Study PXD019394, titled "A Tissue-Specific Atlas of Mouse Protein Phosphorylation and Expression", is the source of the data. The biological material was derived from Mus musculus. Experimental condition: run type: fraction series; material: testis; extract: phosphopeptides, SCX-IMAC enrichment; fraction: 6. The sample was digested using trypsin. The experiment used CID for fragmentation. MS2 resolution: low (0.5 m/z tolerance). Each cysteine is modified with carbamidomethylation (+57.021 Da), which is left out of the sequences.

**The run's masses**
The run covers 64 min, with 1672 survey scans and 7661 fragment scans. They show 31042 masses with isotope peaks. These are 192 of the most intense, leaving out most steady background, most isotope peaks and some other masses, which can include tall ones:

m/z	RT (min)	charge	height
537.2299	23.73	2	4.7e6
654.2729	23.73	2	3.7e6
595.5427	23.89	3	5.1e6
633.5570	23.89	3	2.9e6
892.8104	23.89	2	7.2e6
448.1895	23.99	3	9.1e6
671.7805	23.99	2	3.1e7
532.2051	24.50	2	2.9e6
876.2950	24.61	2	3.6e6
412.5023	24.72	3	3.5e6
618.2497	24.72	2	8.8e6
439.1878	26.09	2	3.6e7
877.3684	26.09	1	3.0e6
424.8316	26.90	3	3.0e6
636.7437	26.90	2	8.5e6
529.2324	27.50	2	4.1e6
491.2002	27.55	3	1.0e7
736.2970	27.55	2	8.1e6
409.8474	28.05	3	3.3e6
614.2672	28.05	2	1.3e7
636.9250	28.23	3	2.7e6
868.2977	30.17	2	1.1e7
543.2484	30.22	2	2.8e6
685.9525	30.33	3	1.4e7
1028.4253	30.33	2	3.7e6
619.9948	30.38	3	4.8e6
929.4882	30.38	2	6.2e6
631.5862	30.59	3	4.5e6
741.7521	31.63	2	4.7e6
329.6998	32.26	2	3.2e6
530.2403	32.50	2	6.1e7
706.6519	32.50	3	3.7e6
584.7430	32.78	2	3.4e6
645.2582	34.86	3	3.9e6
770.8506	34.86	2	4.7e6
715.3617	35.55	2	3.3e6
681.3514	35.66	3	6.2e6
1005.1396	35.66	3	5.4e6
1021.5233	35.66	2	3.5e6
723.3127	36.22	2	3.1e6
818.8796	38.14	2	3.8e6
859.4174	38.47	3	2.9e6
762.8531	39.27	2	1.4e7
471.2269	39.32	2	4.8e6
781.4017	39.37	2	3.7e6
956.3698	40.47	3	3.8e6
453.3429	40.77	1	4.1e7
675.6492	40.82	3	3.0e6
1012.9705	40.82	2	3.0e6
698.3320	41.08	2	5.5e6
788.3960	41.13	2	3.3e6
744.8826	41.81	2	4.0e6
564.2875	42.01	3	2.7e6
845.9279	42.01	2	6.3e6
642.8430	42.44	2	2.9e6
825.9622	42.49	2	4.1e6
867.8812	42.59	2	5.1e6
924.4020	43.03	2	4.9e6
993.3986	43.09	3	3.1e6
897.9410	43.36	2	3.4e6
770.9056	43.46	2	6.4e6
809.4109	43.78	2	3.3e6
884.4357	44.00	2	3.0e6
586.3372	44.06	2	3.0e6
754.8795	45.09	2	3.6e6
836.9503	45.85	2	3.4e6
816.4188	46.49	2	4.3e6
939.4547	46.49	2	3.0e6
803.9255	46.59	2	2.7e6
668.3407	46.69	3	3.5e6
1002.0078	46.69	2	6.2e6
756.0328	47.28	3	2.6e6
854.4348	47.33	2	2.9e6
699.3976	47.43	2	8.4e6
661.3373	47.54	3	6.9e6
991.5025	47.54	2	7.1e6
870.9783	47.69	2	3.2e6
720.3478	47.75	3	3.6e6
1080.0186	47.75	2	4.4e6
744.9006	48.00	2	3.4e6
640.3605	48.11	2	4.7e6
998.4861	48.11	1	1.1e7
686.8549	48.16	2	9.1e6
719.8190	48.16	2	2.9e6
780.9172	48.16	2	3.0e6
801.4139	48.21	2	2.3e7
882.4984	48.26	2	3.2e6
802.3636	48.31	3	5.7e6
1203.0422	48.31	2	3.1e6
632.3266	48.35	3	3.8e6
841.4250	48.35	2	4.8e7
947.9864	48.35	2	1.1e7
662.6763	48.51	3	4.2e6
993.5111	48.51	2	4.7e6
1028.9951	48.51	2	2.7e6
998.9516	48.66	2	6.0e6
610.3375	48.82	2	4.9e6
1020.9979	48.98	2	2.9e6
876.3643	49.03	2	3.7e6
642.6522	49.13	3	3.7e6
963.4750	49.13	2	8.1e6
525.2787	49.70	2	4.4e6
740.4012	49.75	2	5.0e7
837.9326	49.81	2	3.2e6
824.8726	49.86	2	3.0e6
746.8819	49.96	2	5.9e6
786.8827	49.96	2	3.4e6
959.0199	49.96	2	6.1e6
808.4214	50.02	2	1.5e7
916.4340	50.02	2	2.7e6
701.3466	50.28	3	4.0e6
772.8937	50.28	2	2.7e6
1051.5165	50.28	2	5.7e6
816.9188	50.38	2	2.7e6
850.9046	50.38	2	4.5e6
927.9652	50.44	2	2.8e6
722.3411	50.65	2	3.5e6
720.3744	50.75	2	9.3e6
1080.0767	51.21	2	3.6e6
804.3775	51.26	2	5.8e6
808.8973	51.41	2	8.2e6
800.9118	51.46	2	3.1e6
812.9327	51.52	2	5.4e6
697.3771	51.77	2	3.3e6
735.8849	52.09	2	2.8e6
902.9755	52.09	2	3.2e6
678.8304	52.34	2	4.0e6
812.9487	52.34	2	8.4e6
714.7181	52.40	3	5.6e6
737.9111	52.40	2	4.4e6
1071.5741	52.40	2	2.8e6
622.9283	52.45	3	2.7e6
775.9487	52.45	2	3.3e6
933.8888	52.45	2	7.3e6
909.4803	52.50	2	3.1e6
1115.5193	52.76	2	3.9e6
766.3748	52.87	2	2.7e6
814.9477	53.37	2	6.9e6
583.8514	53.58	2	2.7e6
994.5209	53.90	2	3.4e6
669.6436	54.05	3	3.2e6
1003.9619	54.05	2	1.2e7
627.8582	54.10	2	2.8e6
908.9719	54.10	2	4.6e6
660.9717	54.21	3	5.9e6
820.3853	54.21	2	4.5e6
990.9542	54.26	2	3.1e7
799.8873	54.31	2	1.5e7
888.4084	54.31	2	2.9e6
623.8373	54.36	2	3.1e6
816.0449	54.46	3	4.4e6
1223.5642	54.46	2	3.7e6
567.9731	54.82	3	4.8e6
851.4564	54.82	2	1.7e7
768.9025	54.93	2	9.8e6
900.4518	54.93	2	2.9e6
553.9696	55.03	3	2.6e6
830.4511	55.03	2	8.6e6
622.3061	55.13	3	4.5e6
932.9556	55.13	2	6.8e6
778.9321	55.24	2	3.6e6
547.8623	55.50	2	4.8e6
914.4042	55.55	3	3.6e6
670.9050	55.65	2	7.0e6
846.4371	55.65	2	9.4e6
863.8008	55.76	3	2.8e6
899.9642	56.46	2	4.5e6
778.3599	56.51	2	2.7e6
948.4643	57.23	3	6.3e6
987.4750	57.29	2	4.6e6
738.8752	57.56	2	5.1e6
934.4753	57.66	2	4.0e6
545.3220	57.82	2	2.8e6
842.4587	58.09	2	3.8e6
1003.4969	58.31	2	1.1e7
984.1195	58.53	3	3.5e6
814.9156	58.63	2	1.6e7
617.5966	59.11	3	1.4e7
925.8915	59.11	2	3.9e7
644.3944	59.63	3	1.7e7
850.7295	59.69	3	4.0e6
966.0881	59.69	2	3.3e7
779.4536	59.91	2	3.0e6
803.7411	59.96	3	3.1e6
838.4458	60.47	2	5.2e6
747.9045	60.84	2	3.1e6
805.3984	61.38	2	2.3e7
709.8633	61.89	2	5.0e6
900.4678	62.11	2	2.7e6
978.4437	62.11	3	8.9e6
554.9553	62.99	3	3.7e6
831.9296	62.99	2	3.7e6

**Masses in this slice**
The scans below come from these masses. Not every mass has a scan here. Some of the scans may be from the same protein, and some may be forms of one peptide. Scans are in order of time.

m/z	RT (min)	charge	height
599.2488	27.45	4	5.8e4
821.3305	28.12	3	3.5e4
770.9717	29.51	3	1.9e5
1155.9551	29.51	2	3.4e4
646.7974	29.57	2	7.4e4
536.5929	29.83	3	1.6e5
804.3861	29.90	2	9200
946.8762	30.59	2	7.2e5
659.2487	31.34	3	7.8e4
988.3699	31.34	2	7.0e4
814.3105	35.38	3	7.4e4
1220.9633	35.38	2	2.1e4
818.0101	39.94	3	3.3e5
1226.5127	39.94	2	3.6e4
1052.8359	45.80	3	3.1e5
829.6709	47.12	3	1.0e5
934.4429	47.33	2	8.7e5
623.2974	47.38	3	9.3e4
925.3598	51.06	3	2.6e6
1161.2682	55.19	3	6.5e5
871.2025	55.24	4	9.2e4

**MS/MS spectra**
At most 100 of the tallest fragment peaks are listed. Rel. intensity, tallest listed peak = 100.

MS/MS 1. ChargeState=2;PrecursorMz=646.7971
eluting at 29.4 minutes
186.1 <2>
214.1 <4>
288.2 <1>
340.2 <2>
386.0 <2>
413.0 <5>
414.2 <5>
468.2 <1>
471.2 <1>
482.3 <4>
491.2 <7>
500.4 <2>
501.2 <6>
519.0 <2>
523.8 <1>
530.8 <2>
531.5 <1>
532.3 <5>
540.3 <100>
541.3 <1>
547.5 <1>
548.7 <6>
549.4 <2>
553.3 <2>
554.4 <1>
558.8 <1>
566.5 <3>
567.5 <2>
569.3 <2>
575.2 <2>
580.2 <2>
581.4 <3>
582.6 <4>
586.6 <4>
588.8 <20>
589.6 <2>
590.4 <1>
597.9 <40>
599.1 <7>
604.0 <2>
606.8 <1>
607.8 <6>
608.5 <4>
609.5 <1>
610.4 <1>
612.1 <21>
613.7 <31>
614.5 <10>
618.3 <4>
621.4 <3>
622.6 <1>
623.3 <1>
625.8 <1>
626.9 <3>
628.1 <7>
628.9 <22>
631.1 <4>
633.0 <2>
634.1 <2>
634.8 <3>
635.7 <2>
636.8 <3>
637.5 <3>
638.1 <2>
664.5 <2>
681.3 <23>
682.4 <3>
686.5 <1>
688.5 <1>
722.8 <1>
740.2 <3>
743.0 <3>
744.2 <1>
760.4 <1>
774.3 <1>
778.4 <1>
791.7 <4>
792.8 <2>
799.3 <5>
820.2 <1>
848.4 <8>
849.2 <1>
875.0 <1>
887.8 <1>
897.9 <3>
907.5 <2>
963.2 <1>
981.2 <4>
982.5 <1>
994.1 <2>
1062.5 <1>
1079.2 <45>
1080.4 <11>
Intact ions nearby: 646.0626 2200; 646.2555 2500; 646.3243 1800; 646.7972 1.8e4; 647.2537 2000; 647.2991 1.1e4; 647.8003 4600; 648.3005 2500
Ions assigned:
| m/z | ion |
|---|---|
| 386.0 | y3 +S[+79.9663]SL |
| 612.1 | y5 +PE |
| 740.2 | y6 +Q |
| 1079.2 | y9 +PNK |
| 540.3 | y9++ |
| 214.1 | b2 +NV |
| 681.3 | b6 |
| 907.5 | b8 +PE |
| 597.9 | precursor-H3PO4++ |
| 682.4 | b6 13C |
Plausible peptides:
- NVPNKQPES[+79.9663]SL, 0.55
- NVPNKQPESS[+79.9663]L, 0.45
Protein: Proton-coupled zinc antiporter SLC30A1 (Slc30a1, Q60738)

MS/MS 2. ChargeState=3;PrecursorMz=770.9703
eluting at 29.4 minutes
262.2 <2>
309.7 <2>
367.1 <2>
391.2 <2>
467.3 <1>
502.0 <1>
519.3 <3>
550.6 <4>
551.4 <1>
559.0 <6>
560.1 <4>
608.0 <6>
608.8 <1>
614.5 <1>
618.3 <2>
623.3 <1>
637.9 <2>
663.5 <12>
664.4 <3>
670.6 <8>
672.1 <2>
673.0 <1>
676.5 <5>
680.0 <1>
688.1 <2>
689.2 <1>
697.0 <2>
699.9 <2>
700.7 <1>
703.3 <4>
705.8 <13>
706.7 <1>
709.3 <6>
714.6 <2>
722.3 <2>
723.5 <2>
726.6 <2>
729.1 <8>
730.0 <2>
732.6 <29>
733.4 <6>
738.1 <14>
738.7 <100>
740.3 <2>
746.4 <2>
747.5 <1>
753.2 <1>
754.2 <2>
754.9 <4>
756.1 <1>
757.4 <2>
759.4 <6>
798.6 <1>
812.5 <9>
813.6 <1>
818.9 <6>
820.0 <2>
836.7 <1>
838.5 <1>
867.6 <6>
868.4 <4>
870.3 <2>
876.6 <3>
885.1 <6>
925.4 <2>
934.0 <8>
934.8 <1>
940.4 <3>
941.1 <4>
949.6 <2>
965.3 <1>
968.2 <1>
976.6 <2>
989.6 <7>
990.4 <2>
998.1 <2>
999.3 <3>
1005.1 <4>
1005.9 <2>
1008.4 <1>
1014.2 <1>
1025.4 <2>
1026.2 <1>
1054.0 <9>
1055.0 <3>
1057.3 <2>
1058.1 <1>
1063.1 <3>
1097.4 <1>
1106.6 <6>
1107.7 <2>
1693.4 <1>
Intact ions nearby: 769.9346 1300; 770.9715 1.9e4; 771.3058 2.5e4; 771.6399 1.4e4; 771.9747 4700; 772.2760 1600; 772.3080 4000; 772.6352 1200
Ions assigned:
| m/z | ion |
|---|---|
| 262.2 | y2 +SR |
| 519.3 | y4 +KE |
| 618.3 | y5 +V |
| 309.7 | y5++ |
| 550.6 | y9++ |
| 608.0 | y10++ +N |
| 729.1 | y12++ +LE |
| 812.5 | y13++ +S[+79.9663] |
| 876.6 | y14++ +Q |
| 934.0 | y15++ +D |
| 1063.1 | y17++ +EE |
| 1106.6 | y18++ +S |
| 738.1 | y18+++ |
| 688.1 | b6 |
| 1025.4 | b17++ |
| 559.0 | y10-H3PO4++ |
| 663.5 | y11-H2O++ |
| 885.1 | y15-H3PO4++ |
| 949.6 | y16-H3PO4++ |
| 1054.0 | y17-H2O++ |
| 999.3 | b9-H3PO4 |
| 940.4 | a8 |
| 738.7 | precursor-H3PO4+++ |
Plausible peptides:
- VSEEDQS[+79.9663]LENS[+79.9663]EADVKESR, 0.99
Protein: ATP-binding cassette sub-family A member 2 (Abca2, P41234)

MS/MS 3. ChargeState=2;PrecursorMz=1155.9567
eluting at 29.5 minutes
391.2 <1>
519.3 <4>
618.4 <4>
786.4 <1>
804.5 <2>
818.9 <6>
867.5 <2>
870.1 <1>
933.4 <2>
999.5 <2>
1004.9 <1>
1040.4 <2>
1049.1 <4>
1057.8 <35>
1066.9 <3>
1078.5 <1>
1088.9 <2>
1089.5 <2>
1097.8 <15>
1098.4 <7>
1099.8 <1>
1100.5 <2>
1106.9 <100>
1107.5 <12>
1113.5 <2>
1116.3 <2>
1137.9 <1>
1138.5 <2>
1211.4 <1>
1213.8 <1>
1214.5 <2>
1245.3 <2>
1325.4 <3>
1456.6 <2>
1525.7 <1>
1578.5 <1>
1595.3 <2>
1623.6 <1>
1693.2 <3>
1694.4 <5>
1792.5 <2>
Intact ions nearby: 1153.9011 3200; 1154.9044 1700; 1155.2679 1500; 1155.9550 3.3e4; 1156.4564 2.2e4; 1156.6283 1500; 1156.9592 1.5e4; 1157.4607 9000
Ions assigned:
| m/z | ion |
|---|---|
| 391.2 | y3 +ESR |
| 519.3 | y4 +K |
| 618.4 | y5 +V |
| 804.5 | y7 +AD |
| 1214.5 | y10 +NS[+79.9663]E |
| 1792.5 | b15 |
| 1525.7 | y13-H3PO4 |
| 867.5 | y14-H2O++ |
| 1057.8 | y18-H3PO4++ |
| 999.5 | b9-H3PO4 |
| 1113.5 | b10-H3PO4 |
| 1694.4 | b15-H3PO4 |
| 1106.9 | precursor-H3PO4++ |
Plausible peptides:
- VSEEDQS[+79.9663]LENS[+79.9663]EADVKESR, 0.80
- VS[+79.9663]EEDQSLENS[+79.9663]EADVKESR, 0.15
Protein: ATP-binding cassette sub-family A member 2 (Abca2, P41234)

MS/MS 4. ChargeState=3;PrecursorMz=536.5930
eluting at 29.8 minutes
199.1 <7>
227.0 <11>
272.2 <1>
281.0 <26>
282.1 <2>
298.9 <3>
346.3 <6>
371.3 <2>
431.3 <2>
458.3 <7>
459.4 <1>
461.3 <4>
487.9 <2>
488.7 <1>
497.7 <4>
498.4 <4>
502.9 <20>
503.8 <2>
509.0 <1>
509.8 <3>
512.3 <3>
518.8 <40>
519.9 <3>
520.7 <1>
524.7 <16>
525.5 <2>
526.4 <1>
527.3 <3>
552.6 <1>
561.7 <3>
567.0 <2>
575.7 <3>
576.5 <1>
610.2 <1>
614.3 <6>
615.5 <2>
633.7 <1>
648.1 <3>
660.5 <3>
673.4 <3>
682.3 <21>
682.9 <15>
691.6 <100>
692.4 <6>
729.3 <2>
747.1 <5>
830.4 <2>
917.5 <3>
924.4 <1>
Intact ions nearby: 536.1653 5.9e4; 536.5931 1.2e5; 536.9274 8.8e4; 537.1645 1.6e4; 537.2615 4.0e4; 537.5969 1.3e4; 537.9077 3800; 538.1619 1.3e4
Ions assigned:
| m/z | ion |
|---|---|
| 458.3 | y4 |
| 614.3 | y6 +GV |
| 917.5 | y9 +STD |
| 691.6 | y13++ |
| 227.0 | b2 +PE |
| 497.7 | b9++ |
| 575.7 | b11++ +GV |
| 518.8 | y10-H2O++ |
| 682.3 | y13-H2O++ |
| 673.4 | b6-H2O |
| 431.3 | b8-H2O++ |
| 199.1 | a2 |
| 459.4 | y4 13C |
| 615.5 | y6 13C |
Plausible peptides:
- PEPTEHSTDGVSVPR, 0.99
Protein: Isoform 2 of Amino acid transporter heavy chain SLC3A2 (Slc3a2, P10852-2)

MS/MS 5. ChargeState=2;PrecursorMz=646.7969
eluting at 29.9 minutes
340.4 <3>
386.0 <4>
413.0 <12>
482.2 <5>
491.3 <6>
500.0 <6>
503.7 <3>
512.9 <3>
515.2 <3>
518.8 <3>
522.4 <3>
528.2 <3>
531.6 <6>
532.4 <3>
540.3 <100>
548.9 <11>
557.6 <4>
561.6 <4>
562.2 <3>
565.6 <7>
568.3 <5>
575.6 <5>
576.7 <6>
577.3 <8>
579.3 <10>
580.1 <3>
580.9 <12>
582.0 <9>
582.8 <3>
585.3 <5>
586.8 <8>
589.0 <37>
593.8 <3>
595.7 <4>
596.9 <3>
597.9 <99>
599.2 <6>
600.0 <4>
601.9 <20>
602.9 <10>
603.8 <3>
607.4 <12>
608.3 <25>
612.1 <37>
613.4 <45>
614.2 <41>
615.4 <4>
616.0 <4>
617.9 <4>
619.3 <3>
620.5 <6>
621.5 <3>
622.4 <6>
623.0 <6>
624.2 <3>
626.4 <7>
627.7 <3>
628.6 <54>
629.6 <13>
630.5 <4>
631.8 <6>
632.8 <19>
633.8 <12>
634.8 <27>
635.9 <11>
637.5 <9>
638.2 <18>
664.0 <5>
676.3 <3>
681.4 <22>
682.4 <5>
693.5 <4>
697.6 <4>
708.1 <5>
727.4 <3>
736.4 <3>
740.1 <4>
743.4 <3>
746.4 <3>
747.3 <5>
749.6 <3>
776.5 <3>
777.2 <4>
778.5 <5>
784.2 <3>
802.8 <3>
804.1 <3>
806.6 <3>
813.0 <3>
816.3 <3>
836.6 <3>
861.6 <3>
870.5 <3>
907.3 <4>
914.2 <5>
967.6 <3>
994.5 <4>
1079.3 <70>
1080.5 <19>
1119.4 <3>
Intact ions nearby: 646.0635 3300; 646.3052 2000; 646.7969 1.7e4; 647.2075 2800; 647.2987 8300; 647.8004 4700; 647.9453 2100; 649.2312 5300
Ions assigned:
| m/z | ion |
|---|---|
| 386.0 | y3 +SS[+79.9663]L |
| 515.2 | y4 +E |
| 612.1 | y5 +P |
| 1079.3 | y9 |
| 540.3 | y9++ |
| 681.4 | b6 |
| 907.3 | b8 +PE |
| 994.5 | b9 +S |
| 597.9 | precursor-H3PO4++ |
| 637.5 | precursor-H2O++ |
| 682.4 | b6 13C |
Plausible peptides:
- NVPNKQPESS[+79.9663]L, 0.70
- NVPNKQPES[+79.9663]SL, 0.30
Protein: Proton-coupled zinc antiporter SLC30A1 (Slc30a1, Q60738)

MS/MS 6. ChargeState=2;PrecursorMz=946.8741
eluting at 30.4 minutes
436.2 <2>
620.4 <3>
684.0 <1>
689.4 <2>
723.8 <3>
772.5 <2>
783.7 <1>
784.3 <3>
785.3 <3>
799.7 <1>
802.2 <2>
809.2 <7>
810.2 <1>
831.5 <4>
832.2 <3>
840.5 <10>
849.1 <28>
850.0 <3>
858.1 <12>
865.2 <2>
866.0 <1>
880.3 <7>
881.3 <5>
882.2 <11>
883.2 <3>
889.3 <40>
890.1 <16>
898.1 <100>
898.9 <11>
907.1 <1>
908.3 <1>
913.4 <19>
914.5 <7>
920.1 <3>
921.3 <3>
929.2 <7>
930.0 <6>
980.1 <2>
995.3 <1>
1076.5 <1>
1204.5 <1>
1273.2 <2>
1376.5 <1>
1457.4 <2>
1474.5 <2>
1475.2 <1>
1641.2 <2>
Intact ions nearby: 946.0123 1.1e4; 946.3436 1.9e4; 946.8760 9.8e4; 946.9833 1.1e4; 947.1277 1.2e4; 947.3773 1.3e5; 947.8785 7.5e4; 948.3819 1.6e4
Ions assigned:
| m/z | ion |
|---|---|
| 436.2 | b4 |
| 898.1 | precursor-H3PO4++ |
Plausible peptides:
- GCAFLT[+79.9663]Y[+79.9663]CARDSALK, 0.40
- GCAFLT[+79.9663]Y[+79.9663]CARDSAIK, 0.40
- GCAFLT[+79.9663]YCARDS[+79.9663]ALK, 0.10
- another sequence or form, 0.10
Protein: CUGBP Elav-like family member 3 (Celf3, Q8CIN6) (or a close relative)

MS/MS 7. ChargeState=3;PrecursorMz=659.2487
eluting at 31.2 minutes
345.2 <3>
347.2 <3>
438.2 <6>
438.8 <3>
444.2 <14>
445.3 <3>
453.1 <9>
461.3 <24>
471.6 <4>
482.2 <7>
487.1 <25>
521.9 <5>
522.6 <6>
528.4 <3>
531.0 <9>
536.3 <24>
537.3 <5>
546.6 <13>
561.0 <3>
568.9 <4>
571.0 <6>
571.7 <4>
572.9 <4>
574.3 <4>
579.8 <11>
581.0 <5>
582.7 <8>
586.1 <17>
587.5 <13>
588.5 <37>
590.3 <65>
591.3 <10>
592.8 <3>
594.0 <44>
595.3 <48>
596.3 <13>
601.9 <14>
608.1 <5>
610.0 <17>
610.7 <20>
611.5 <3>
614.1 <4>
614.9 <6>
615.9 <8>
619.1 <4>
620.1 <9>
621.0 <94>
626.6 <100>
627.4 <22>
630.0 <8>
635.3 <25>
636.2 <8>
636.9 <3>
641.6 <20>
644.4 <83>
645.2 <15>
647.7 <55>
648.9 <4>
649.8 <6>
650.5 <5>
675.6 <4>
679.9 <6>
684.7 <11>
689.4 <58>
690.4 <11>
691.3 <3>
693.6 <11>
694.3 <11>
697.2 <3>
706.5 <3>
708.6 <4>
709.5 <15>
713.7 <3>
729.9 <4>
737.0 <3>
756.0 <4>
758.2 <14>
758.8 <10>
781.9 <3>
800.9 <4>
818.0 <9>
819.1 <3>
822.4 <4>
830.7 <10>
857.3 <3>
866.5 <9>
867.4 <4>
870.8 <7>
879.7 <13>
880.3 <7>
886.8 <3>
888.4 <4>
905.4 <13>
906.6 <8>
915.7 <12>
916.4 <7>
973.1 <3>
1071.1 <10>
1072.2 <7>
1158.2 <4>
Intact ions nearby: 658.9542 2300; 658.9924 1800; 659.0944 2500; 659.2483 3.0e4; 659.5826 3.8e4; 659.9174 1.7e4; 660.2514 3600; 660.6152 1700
Ions assigned:
| m/z | ion |
|---|---|
| 347.2 | y3 +EAK |
| 461.3 | y4 +N |
| 590.3 | y5 +E |
| 689.4 | y6 +V |
| 905.4 | y8 +SE |
| 453.1 | y8++ |
| 536.3 | b9++ |
| 1158.2 | b10 +S |
| 579.8 | b10++ |
| 644.4 | b11++ +E |
| 758.2 | b13++ +VE |
| 879.7 | b15++ +NE |
| 915.7 | b16++ +A |
| 610.0 | y11-H3PO4++ |
| 531.0 | b10-H3PO4++ |
| 595.3 | b11-H3PO4++ |
| 635.3 | b11-H2O++ |
| 684.7 | b12-H2O++ |
| 709.5 | b13-H3PO4++ |
| 866.5 | b16-H3PO4++ |
| 444.2 | y4-NH3 or y8-H2O++ |
| 693.6 | b12++ or y12-H3PO4++ |
| 626.6 | precursor-H3PO4+++ |
| 591.3 | y5 13C |
| 690.4 | y6 13C |
| 906.6 | y8 13C |
Plausible peptides:
- GQLHGS[+79.9663]S[+79.9663]DESEVENEAK, 0.99
Protein: U3 small nucleolar RNA-associated protein 18 homolog (Utp18, Q5SSI6)

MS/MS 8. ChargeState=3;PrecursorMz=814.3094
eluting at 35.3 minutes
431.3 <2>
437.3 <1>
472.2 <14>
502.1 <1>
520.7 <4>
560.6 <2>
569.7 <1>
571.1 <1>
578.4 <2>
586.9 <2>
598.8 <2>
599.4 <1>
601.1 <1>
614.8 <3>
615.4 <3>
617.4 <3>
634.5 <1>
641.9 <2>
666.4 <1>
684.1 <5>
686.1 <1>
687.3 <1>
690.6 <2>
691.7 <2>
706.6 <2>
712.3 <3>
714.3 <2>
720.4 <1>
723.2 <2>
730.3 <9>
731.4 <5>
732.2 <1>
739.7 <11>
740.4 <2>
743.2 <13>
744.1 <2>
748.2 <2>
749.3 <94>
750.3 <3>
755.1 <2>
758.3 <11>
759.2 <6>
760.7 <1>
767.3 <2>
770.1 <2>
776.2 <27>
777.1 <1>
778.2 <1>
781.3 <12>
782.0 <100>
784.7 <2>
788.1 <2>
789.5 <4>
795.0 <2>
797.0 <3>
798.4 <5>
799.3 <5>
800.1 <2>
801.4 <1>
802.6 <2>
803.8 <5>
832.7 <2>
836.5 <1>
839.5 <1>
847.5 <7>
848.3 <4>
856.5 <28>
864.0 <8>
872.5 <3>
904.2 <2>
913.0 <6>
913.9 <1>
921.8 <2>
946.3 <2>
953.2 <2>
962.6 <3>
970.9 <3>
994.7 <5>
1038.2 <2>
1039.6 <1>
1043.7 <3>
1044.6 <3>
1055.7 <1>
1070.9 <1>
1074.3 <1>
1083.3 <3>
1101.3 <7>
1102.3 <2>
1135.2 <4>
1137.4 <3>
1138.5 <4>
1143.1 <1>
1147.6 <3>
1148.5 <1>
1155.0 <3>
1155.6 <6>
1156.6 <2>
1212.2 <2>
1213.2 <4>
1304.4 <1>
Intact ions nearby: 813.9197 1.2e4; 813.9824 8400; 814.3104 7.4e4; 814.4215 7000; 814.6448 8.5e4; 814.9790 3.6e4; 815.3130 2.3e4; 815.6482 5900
Ions assigned:
| m/z | ion |
|---|---|
| 1138.5 | y8 |
| 856.5 | y13++ |
| 913.0 | y14++ +I |
| 1101.3 | y17++ +DFD |
| 617.4 | b5 |
| 730.3 | b6 +I |
| 946.3 | b8 +SE |
| 520.7 | y8-H3PO4++ |
| 864.0 | y14-H3PO4++ |
| 712.3 | b6-H2O |
| 799.3 | b7-H2O |
| 739.7 | y11-NH3++ or y11-H2O++ |
| 782.0 | precursor-H3PO4+++ |
| 731.4 | b6 13C |
| 800.1 | b7-H2O 13C |
Plausible peptides:
- [-17.0265]-QKDFDISEQNDS[+79.9663]S[+79.9663]DEEKQR, 0.99
Protein: DnaJ homolog subfamily C member 1 (Dnajc1, Q61712)

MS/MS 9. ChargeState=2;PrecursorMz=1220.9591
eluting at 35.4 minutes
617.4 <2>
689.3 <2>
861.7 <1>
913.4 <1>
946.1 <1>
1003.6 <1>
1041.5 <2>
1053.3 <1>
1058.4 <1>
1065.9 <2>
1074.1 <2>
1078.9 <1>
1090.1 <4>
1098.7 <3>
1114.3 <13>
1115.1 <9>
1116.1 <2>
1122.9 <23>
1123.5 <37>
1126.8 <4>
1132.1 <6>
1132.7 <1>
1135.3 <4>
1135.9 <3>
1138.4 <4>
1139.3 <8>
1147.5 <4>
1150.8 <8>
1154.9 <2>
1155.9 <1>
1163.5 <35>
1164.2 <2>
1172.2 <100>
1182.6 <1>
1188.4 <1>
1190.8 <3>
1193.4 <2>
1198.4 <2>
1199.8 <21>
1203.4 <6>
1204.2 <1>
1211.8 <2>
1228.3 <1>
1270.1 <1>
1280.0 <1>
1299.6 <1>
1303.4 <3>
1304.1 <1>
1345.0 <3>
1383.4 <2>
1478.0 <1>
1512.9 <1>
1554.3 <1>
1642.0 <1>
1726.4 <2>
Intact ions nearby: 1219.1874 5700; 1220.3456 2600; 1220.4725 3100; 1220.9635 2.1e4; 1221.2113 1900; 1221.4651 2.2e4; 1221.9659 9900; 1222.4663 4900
Ions assigned:
| m/z | ion |
|---|---|
| 1138.4 | y8 |
| 1303.4 | b11 |
| 1172.2 | precursor-H3PO4++ |
Plausible peptides:
- [-17.0265]-QKDFDISEQNDS[+79.9663]S[+79.9663]DEEKQR, 0.75
- [-17.0265]-QKDFDIS[+79.9663]EQNDSS[+79.9663]DEEKQR, 0.10
- [-17.0265]-QKDFDIS[+79.9663]EQNDS[+79.9663]SDEEKQR, 0.05
Protein: DnaJ homolog subfamily C member 1 (Dnajc1, Q61712)

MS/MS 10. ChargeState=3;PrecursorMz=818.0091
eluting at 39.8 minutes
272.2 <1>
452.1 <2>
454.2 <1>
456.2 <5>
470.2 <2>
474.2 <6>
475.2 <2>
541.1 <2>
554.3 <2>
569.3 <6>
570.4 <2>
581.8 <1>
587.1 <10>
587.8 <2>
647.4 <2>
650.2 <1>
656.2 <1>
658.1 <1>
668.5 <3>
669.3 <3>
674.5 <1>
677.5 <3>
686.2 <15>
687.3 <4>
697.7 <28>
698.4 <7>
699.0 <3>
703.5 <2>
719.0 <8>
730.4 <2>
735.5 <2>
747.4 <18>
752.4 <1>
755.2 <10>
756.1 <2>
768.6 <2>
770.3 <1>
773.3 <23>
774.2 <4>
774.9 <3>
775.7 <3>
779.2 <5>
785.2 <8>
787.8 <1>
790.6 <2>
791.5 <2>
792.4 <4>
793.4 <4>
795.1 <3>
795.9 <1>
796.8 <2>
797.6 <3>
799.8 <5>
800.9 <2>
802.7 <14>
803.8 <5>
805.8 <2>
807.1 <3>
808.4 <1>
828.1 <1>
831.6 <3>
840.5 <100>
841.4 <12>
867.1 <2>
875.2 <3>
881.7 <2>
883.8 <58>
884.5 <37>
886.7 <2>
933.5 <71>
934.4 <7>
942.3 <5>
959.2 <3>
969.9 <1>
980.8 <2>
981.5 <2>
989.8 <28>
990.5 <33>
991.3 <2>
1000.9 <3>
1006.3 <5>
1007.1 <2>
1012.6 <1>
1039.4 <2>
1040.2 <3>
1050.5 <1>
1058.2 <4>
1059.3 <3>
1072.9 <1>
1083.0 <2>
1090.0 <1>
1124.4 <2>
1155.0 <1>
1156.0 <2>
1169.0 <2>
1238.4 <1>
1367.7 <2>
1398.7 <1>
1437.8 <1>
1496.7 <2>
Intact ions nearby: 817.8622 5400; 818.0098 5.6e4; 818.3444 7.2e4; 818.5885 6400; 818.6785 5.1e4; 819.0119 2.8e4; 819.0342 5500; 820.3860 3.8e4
Ions assigned:
| m/z | ion |
|---|---|
| 697.7 | y11++ |
| 747.4 | y12++ +V |
| 840.5 | y14++ +GE |
| 883.8 | y15++ +S |
| 933.5 | y16++ +V |
| 989.8 | y17++ +L |
| 474.2 | b5 |
| 587.1 | b6 +L |
| 686.2 | b7 +V |
| 773.3 | b8 +S |
| 959.2 | b10 +GE |
| 802.7 | y13-H2O++ |
| 791.5 | y14-H3PO4++ |
| 755.2 | b8-H2O |
| 785.2 | precursor-H3PO4+++ |
| 475.2 | b5 13C |
| 687.3 | b7 13C |
| 756.1 | b8-H2O 13C |
| 774.2 | b8 13C |
Plausible peptides:
- GSDDVLVSGEVPECEVGHM[+15.9949]S[+79.9663]PR, 0.98
Protein: Biorientation of chromosomes in cell division protein 1-like 1 (Bod1l, E9Q6J5)

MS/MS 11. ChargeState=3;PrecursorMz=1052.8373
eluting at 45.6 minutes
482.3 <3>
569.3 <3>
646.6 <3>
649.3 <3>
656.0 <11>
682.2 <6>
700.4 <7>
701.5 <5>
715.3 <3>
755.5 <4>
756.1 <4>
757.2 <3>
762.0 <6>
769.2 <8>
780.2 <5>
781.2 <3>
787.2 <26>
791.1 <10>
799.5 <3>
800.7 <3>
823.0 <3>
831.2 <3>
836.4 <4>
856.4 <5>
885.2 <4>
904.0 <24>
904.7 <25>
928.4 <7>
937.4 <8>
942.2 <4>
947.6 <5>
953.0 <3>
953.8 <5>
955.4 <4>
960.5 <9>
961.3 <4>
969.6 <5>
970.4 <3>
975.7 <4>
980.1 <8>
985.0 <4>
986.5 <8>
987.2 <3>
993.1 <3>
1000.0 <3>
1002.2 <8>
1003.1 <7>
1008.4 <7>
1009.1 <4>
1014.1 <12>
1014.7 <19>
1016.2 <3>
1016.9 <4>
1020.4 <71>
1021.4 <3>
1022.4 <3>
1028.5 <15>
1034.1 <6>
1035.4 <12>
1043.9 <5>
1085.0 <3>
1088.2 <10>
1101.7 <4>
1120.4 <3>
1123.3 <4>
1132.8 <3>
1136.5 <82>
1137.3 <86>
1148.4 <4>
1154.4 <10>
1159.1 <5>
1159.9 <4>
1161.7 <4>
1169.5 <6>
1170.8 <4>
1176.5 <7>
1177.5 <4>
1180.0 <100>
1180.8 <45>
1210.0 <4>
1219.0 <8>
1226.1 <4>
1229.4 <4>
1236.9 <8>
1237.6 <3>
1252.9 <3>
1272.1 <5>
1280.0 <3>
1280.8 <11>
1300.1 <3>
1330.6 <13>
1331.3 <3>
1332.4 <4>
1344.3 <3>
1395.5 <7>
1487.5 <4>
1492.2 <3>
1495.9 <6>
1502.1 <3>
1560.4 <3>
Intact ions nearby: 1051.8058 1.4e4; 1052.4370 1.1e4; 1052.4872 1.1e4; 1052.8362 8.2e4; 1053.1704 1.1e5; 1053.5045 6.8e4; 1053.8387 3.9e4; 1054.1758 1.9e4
Ions assigned:
| m/z | ion |
|---|---|
| 799.5 | y7 |
| 928.4 | y8 +E |
| 1154.4 | y10 +PE |
| 656.0 | y11++ +R |
| 791.1 | y14++ +AAQ |
| 904.0 | y16++ +PE |
| 960.5 | y17++ +L |
| 1088.2 | y20++ +APS |
| 1136.5 | y21++ +P |
| 1236.9 | y23++ +LS |
| 1330.6 | y25++ +TS |
| 1237.6 | b12 |
| 700.4 | b7-H3PO4 |
| 955.4 | b10-H3PO4 |
| 1035.4 | b10-H2O |
| 953.0 | b19-H3PO4++ |
| 787.2 | y22+++ or b8-H3PO4 |
| 986.5 | y27+++ or y28-H3PO4+++ |
| 1180.0 | y22++ or b22++ |
| 1020.4 | precursor-H3PO4+++ |
Plausible peptides:
- TVS[+79.9663]ETSLSPAPSLPEAAQRPEEPVPEAMR, 0.50
- T[+79.9663]VSETSLSPAPSLPEAAQRPEEPVPEAMR, 0.45
Protein: Ras-associating and dilute domain-containing protein (Radil, Q69Z89)

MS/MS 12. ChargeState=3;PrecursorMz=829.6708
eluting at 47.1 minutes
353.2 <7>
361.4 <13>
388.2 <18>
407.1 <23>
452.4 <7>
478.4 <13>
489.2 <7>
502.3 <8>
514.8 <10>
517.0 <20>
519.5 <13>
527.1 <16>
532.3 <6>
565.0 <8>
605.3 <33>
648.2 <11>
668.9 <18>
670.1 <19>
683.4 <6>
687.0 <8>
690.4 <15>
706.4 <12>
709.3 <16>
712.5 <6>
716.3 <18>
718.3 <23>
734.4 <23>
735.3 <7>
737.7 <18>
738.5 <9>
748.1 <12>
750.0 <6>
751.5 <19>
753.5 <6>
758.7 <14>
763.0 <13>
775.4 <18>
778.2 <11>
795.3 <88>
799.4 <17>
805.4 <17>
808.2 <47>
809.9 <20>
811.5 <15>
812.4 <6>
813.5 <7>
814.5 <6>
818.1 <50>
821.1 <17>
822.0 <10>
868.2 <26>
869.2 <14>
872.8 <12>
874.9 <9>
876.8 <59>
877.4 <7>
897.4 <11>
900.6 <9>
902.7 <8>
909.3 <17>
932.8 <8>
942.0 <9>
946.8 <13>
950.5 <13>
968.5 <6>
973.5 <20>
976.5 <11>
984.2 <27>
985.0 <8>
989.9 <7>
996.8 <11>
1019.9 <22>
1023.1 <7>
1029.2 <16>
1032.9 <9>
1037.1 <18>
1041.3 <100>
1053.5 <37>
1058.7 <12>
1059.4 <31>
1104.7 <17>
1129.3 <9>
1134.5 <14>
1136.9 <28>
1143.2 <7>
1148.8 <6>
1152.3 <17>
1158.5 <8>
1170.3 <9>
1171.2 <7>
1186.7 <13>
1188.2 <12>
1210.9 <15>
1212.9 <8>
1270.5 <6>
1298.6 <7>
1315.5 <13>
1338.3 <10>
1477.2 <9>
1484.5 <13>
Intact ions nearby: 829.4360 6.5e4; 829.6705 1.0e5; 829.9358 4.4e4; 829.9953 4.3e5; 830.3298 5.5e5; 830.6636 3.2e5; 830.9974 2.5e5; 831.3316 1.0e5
Ions assigned:
| m/z | ion |
|---|---|
| 519.5 | y4 |
| 753.5 | y6 +AY |
| 514.8 | y8++ +CD |
| 709.3 | y11++ +CDN |
| 737.7 | y12++ +G |
| 795.3 | y13++ +D |
| 876.8 | y14++ +Y |
| 1136.9 | y18++ |
| 605.3 | b5 |
| 734.4 | b6 +E |
| 897.4 | b7 +Y |
| 809.9 | b13++ |
| 902.7 | b15++ +DA |
| 1041.3 | b17++ +YL |
| 388.2 | y3-H2O |
| 502.3 | y4-NH3 |
| 716.3 | b6-H2O |
| 735.3 | b6 13C |
Plausible peptides:
- TIDQFEYDGCDNCDAYLQMK as its M+1 isotope, 0.90

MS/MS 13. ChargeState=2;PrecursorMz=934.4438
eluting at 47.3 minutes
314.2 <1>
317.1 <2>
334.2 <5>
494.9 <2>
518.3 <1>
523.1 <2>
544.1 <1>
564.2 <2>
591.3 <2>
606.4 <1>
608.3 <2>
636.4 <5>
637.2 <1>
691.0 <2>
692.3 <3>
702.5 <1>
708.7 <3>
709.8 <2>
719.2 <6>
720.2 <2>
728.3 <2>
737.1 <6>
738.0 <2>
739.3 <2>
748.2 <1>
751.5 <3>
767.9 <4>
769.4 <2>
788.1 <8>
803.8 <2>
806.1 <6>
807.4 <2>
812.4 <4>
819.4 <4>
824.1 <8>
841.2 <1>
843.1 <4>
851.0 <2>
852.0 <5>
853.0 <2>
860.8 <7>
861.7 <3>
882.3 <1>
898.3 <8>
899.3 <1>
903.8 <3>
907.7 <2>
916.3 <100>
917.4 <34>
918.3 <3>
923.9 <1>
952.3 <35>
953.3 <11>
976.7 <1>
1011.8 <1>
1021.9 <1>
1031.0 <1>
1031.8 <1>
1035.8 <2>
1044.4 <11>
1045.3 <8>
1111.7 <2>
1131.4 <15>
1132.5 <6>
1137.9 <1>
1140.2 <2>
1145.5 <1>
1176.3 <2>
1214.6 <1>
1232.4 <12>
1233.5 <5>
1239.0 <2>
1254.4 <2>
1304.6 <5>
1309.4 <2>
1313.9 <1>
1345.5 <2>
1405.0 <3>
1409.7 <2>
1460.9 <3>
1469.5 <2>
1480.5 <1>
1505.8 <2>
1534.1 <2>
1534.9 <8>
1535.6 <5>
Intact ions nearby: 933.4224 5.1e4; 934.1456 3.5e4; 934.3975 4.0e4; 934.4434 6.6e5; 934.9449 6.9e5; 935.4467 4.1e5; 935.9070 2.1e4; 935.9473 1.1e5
Ions assigned:
| m/z | ion |
|---|---|
| 334.2 | y2 +WE |
| 564.2 | y4 +TE |
| 819.4 | y7 +PGT |
| 916.3 | y8 +P |
| 1044.4 | y9 +K |
| 1131.4 | y10 +S |
| 1232.4 | y11 +T |
| 1345.5 | y12 +L |
| 812.4 | y14++ +YD |
| 523.1 | b4 |
| 636.4 | b5 +L |
| 737.1 | b6 +T |
| 824.1 | b7 +S |
| 952.3 | b8 +K |
| 1304.6 | b12 |
| 1534.9 | b14 +TE |
| 898.3 | y8-H2O |
| 719.2 | b6-H2O |
| 806.1 | b7-H2O |
| 608.3 | a5 |
| 637.2 | b5 13C |
| 720.2 | b6-H2O 13C |
| 738.0 | b6 13C |
| 899.3 | y8-H2O 13C |
| 917.4 | y8 13C |
| 953.3 | b8 13C |
| 1045.3 | y9 13C |
| 1132.5 | y10 13C |
| 1233.5 | y11 13C |
Plausible peptides:
- IMYDLTSKPPGTTEWE, 0.99
Protein: GMP synthase [glutamine-hydrolyzing] (Gmps, Q3THK7)

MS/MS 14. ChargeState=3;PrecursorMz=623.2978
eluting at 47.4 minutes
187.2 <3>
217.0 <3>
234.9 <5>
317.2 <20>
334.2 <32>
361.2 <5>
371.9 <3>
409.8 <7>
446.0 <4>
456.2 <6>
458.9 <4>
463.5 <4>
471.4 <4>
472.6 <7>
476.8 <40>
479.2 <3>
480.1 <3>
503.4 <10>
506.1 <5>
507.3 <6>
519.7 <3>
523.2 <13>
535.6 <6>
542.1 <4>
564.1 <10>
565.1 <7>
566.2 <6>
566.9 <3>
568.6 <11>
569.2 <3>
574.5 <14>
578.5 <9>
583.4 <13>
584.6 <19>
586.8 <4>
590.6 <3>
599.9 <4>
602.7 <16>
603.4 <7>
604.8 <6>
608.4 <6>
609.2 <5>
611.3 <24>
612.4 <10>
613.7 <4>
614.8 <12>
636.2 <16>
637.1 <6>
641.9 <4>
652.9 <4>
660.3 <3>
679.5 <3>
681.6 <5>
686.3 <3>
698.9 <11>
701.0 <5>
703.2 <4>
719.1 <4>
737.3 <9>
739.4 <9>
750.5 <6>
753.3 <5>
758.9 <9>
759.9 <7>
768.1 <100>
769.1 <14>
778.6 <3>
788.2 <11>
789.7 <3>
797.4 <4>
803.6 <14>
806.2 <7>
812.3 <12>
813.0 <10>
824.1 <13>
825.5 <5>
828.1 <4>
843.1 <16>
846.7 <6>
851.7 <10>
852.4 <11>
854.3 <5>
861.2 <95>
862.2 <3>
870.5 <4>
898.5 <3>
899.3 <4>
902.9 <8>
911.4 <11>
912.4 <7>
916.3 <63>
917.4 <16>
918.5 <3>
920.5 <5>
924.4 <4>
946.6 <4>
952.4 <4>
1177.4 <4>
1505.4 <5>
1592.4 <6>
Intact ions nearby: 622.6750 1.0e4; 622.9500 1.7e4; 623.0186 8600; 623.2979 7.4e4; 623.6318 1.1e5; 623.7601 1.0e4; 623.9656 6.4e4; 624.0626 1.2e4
Same neutral mass as scan 13, in a different charge state and at about the same time. Recurring here: that scan's b4, b5, b6, b8, y2, y4, y8 and y14++.
Ions assigned:
| m/z | ion |
|---|---|
| 334.2 | y2 +WE |
| 564.1 | y4 +TE |
| 916.3 | y8 |
| 812.3 | y14++ |
| 523.2 | b4 |
| 636.2 | b5 +L |
| 737.3 | b6 +T |
| 952.4 | b8 +SK |
| 476.8 | b8++ |
| 602.7 | b11++ +PPG |
| 652.9 | b12++ +T |
| 703.2 | b13++ +T |
| 768.1 | b14++ +E |
| 861.2 | b15++ +W |
| 758.9 | b14-H2O++ |
| 217.0 | a2 |
| 852.4 | b15-NH3++ or b15-H2O++ |
| 637.1 | b5 13C |
| 917.4 | y8 13C |
Plausible peptides:
- IMYDLTSKPPGTTEWE, 0.99
Protein: GMP synthase [glutamine-hydrolyzing] (Gmps, Q3THK7)

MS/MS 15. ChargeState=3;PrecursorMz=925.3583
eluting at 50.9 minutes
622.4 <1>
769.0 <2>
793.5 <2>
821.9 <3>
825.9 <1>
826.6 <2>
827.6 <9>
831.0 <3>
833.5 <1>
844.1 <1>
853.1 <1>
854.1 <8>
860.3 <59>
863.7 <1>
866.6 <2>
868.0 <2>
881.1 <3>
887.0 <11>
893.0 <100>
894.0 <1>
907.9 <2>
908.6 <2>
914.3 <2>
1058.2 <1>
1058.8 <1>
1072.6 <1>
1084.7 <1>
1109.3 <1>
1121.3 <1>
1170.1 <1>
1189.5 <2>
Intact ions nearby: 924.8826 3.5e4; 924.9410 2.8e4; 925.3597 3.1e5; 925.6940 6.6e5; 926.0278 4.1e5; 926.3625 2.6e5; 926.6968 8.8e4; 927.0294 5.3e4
Ions assigned:
| m/z | ion |
|---|---|
| 868.0 | y15-H3PO4++ |
| 907.9 | y15-H2O++ |
| 793.5 | y20-H3PO4+++ |
| 831.0 | y21-H3PO4+++ |
| 893.0 | precursor-H3PO4+++ |
Plausible peptides:
- GQLHGS[+79.9663]S[+79.9663]DES[+79.9663]EVENEAKDIFSQK, 0.55
- GQLHGS[+79.9663]SDES[+79.9663]EVENEAKDIFS[+79.9663]QK, 0.10
- GQLHGS[+79.9663]S[+79.9663]DESEVENEAKDIFS[+79.9663]QK, 0.10
- GQLHGSS[+79.9663]DES[+79.9663]EVENEAKDIFS[+79.9663]QK, 0.05
- another sequence or form, 0.20
Protein: U3 small nucleolar RNA-associated protein 18 homolog (Utp18, Q5SSI6), if the peptide is right

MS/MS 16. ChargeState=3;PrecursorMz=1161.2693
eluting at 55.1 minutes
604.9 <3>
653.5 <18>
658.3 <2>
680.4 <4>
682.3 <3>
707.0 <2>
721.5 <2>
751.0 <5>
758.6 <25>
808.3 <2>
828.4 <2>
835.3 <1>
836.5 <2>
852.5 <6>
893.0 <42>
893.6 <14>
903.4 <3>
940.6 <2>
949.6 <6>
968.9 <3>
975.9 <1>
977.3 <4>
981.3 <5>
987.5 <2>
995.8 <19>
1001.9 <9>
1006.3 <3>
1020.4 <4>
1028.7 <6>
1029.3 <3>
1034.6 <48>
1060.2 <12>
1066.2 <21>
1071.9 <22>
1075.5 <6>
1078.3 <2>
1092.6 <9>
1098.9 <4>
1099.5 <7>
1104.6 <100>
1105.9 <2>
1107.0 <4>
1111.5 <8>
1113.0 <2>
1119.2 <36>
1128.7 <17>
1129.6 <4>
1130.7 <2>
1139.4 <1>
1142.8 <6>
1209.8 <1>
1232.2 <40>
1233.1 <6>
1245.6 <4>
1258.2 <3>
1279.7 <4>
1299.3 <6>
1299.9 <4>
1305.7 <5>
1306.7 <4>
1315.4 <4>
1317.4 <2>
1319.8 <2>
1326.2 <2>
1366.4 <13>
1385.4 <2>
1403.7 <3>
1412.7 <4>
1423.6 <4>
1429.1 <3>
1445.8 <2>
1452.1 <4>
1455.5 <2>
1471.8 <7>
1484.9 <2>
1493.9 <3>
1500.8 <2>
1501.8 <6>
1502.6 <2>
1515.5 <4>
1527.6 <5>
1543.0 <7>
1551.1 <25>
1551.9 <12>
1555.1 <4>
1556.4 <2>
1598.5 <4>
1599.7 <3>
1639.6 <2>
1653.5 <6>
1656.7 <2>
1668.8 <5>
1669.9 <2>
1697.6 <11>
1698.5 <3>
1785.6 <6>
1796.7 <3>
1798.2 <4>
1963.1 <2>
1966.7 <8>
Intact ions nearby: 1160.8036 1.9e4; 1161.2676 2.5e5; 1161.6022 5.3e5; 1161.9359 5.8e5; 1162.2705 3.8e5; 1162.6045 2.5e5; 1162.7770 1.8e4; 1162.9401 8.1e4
Ions assigned:
| m/z | ion |
|---|---|
| 1111.5 | y10 |
| 1305.7 | y12 +PP |
| 653.5 | y12++ |
| 758.6 | y14++ +PL |
| 893.0 | y17++ +PGD |
| 1119.2 | y21++ |
| 1232.2 | y23++ +PE |
| 1366.4 | y25++ +TS[+79.9663] |
| 1423.6 | y26++ +D |
| 1452.1 | y27++ +G |
| 1551.1 | y29++ +PT |
| 1034.6 | y29+++ |
| 1104.6 | y31+++ +PL |
| 1245.6 | b12 |
| 1697.6 | b16 |
| 1966.7 | b19 +PGD |
| 1412.7 | b27++ |
| 1066.2 | y30-H2O+++ |
| 1599.7 | b16-H3PO4 |
| 1306.7 | y12 13C |
| 1698.5 | b16 13C |
Plausible peptides:
- GIPLPTGDTS[+79.9663]PEPELLPGDPLPPPKEVINGNIK, 0.98
Protein: Eukaryotic translation initiation factor 3 subunit G (Eif3g, Q9Z1D1)

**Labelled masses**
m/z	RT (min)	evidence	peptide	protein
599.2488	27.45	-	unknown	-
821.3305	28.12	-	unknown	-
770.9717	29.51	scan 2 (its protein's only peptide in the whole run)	VSEEDQS[+79.9663]LENS[+79.9663]EADVKESR	Abca2 (rests on one peptide)
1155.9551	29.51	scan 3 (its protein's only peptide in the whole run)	VSEEDQS[+79.9663]LENS[+79.9663]EADVKESR (site uncertain)	Abca2 (rests on one peptide)
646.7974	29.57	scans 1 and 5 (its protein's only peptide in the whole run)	NVPNKQPESS[+79.9663]L (site uncertain)	Slc30a1 (rests on one peptide)
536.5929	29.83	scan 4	PEPTEHSTDGVSVPR	Slc3a2
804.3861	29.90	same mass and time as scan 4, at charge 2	PEPTEHSTDGVSVPR	Slc3a2
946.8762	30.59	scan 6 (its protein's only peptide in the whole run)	GCAFLT[+79.9663]Y[+79.9663]CARDSALK (site uncertain)	Celf3 (or a close relative) (rests on one peptide)
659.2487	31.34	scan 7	GQLHGS[+79.9663]S[+79.9663]DESEVENEAK	Utp18
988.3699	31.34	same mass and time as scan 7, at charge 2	GQLHGS[+79.9663]S[+79.9663]DESEVENEAK	Utp18
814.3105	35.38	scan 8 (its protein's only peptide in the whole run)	[-17.0265]-QKDFDISEQNDS[+79.9663]S[+79.9663]DEEKQR	Dnajc1 (rests on one peptide)
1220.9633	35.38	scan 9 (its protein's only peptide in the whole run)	[-17.0265]-QKDFDISEQNDS[+79.9663]S[+79.9663]DEEKQR (site uncertain)	Dnajc1 (rests on one peptide)
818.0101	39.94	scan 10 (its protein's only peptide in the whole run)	GSDDVLVSGEVPECEVGHM[+15.9949]S[+79.9663]PR	Bod1l (rests on one peptide)
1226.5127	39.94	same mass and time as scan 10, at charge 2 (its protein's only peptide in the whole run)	GSDDVLVSGEVPECEVGHM[+15.9949]S[+79.9663]PR	Bod1l (rests on one peptide)
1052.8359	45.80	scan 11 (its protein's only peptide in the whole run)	TVS[+79.9663]ETSLSPAPSLPEAAQRPEEPVPEAMR (site uncertain)	Radil (rests on one peptide)
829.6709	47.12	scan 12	TIDQFEYDGCDNCDAYLQMK as its M+1 isotope	-
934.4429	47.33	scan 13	IMYDLTSKPPGTTEWE	Gmps
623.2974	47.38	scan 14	IMYDLTSKPPGTTEWE	Gmps
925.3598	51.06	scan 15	GQLHGS[+79.9663]S[+79.9663]DES[+79.9663]EVENEAKDIFSQK (uncertain)	Utp18, if the peptide is right
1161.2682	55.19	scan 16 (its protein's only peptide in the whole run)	GIPLPTGDTS[+79.9663]PEPELLPGDPLPPPKEVINGNIK	Eif3g (rests on one peptide)
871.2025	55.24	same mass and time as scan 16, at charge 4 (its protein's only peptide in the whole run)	GIPLPTGDTS[+79.9663]PEPELLPGDPLPPPKEVINGNIK	Eif3g (rests on one peptide)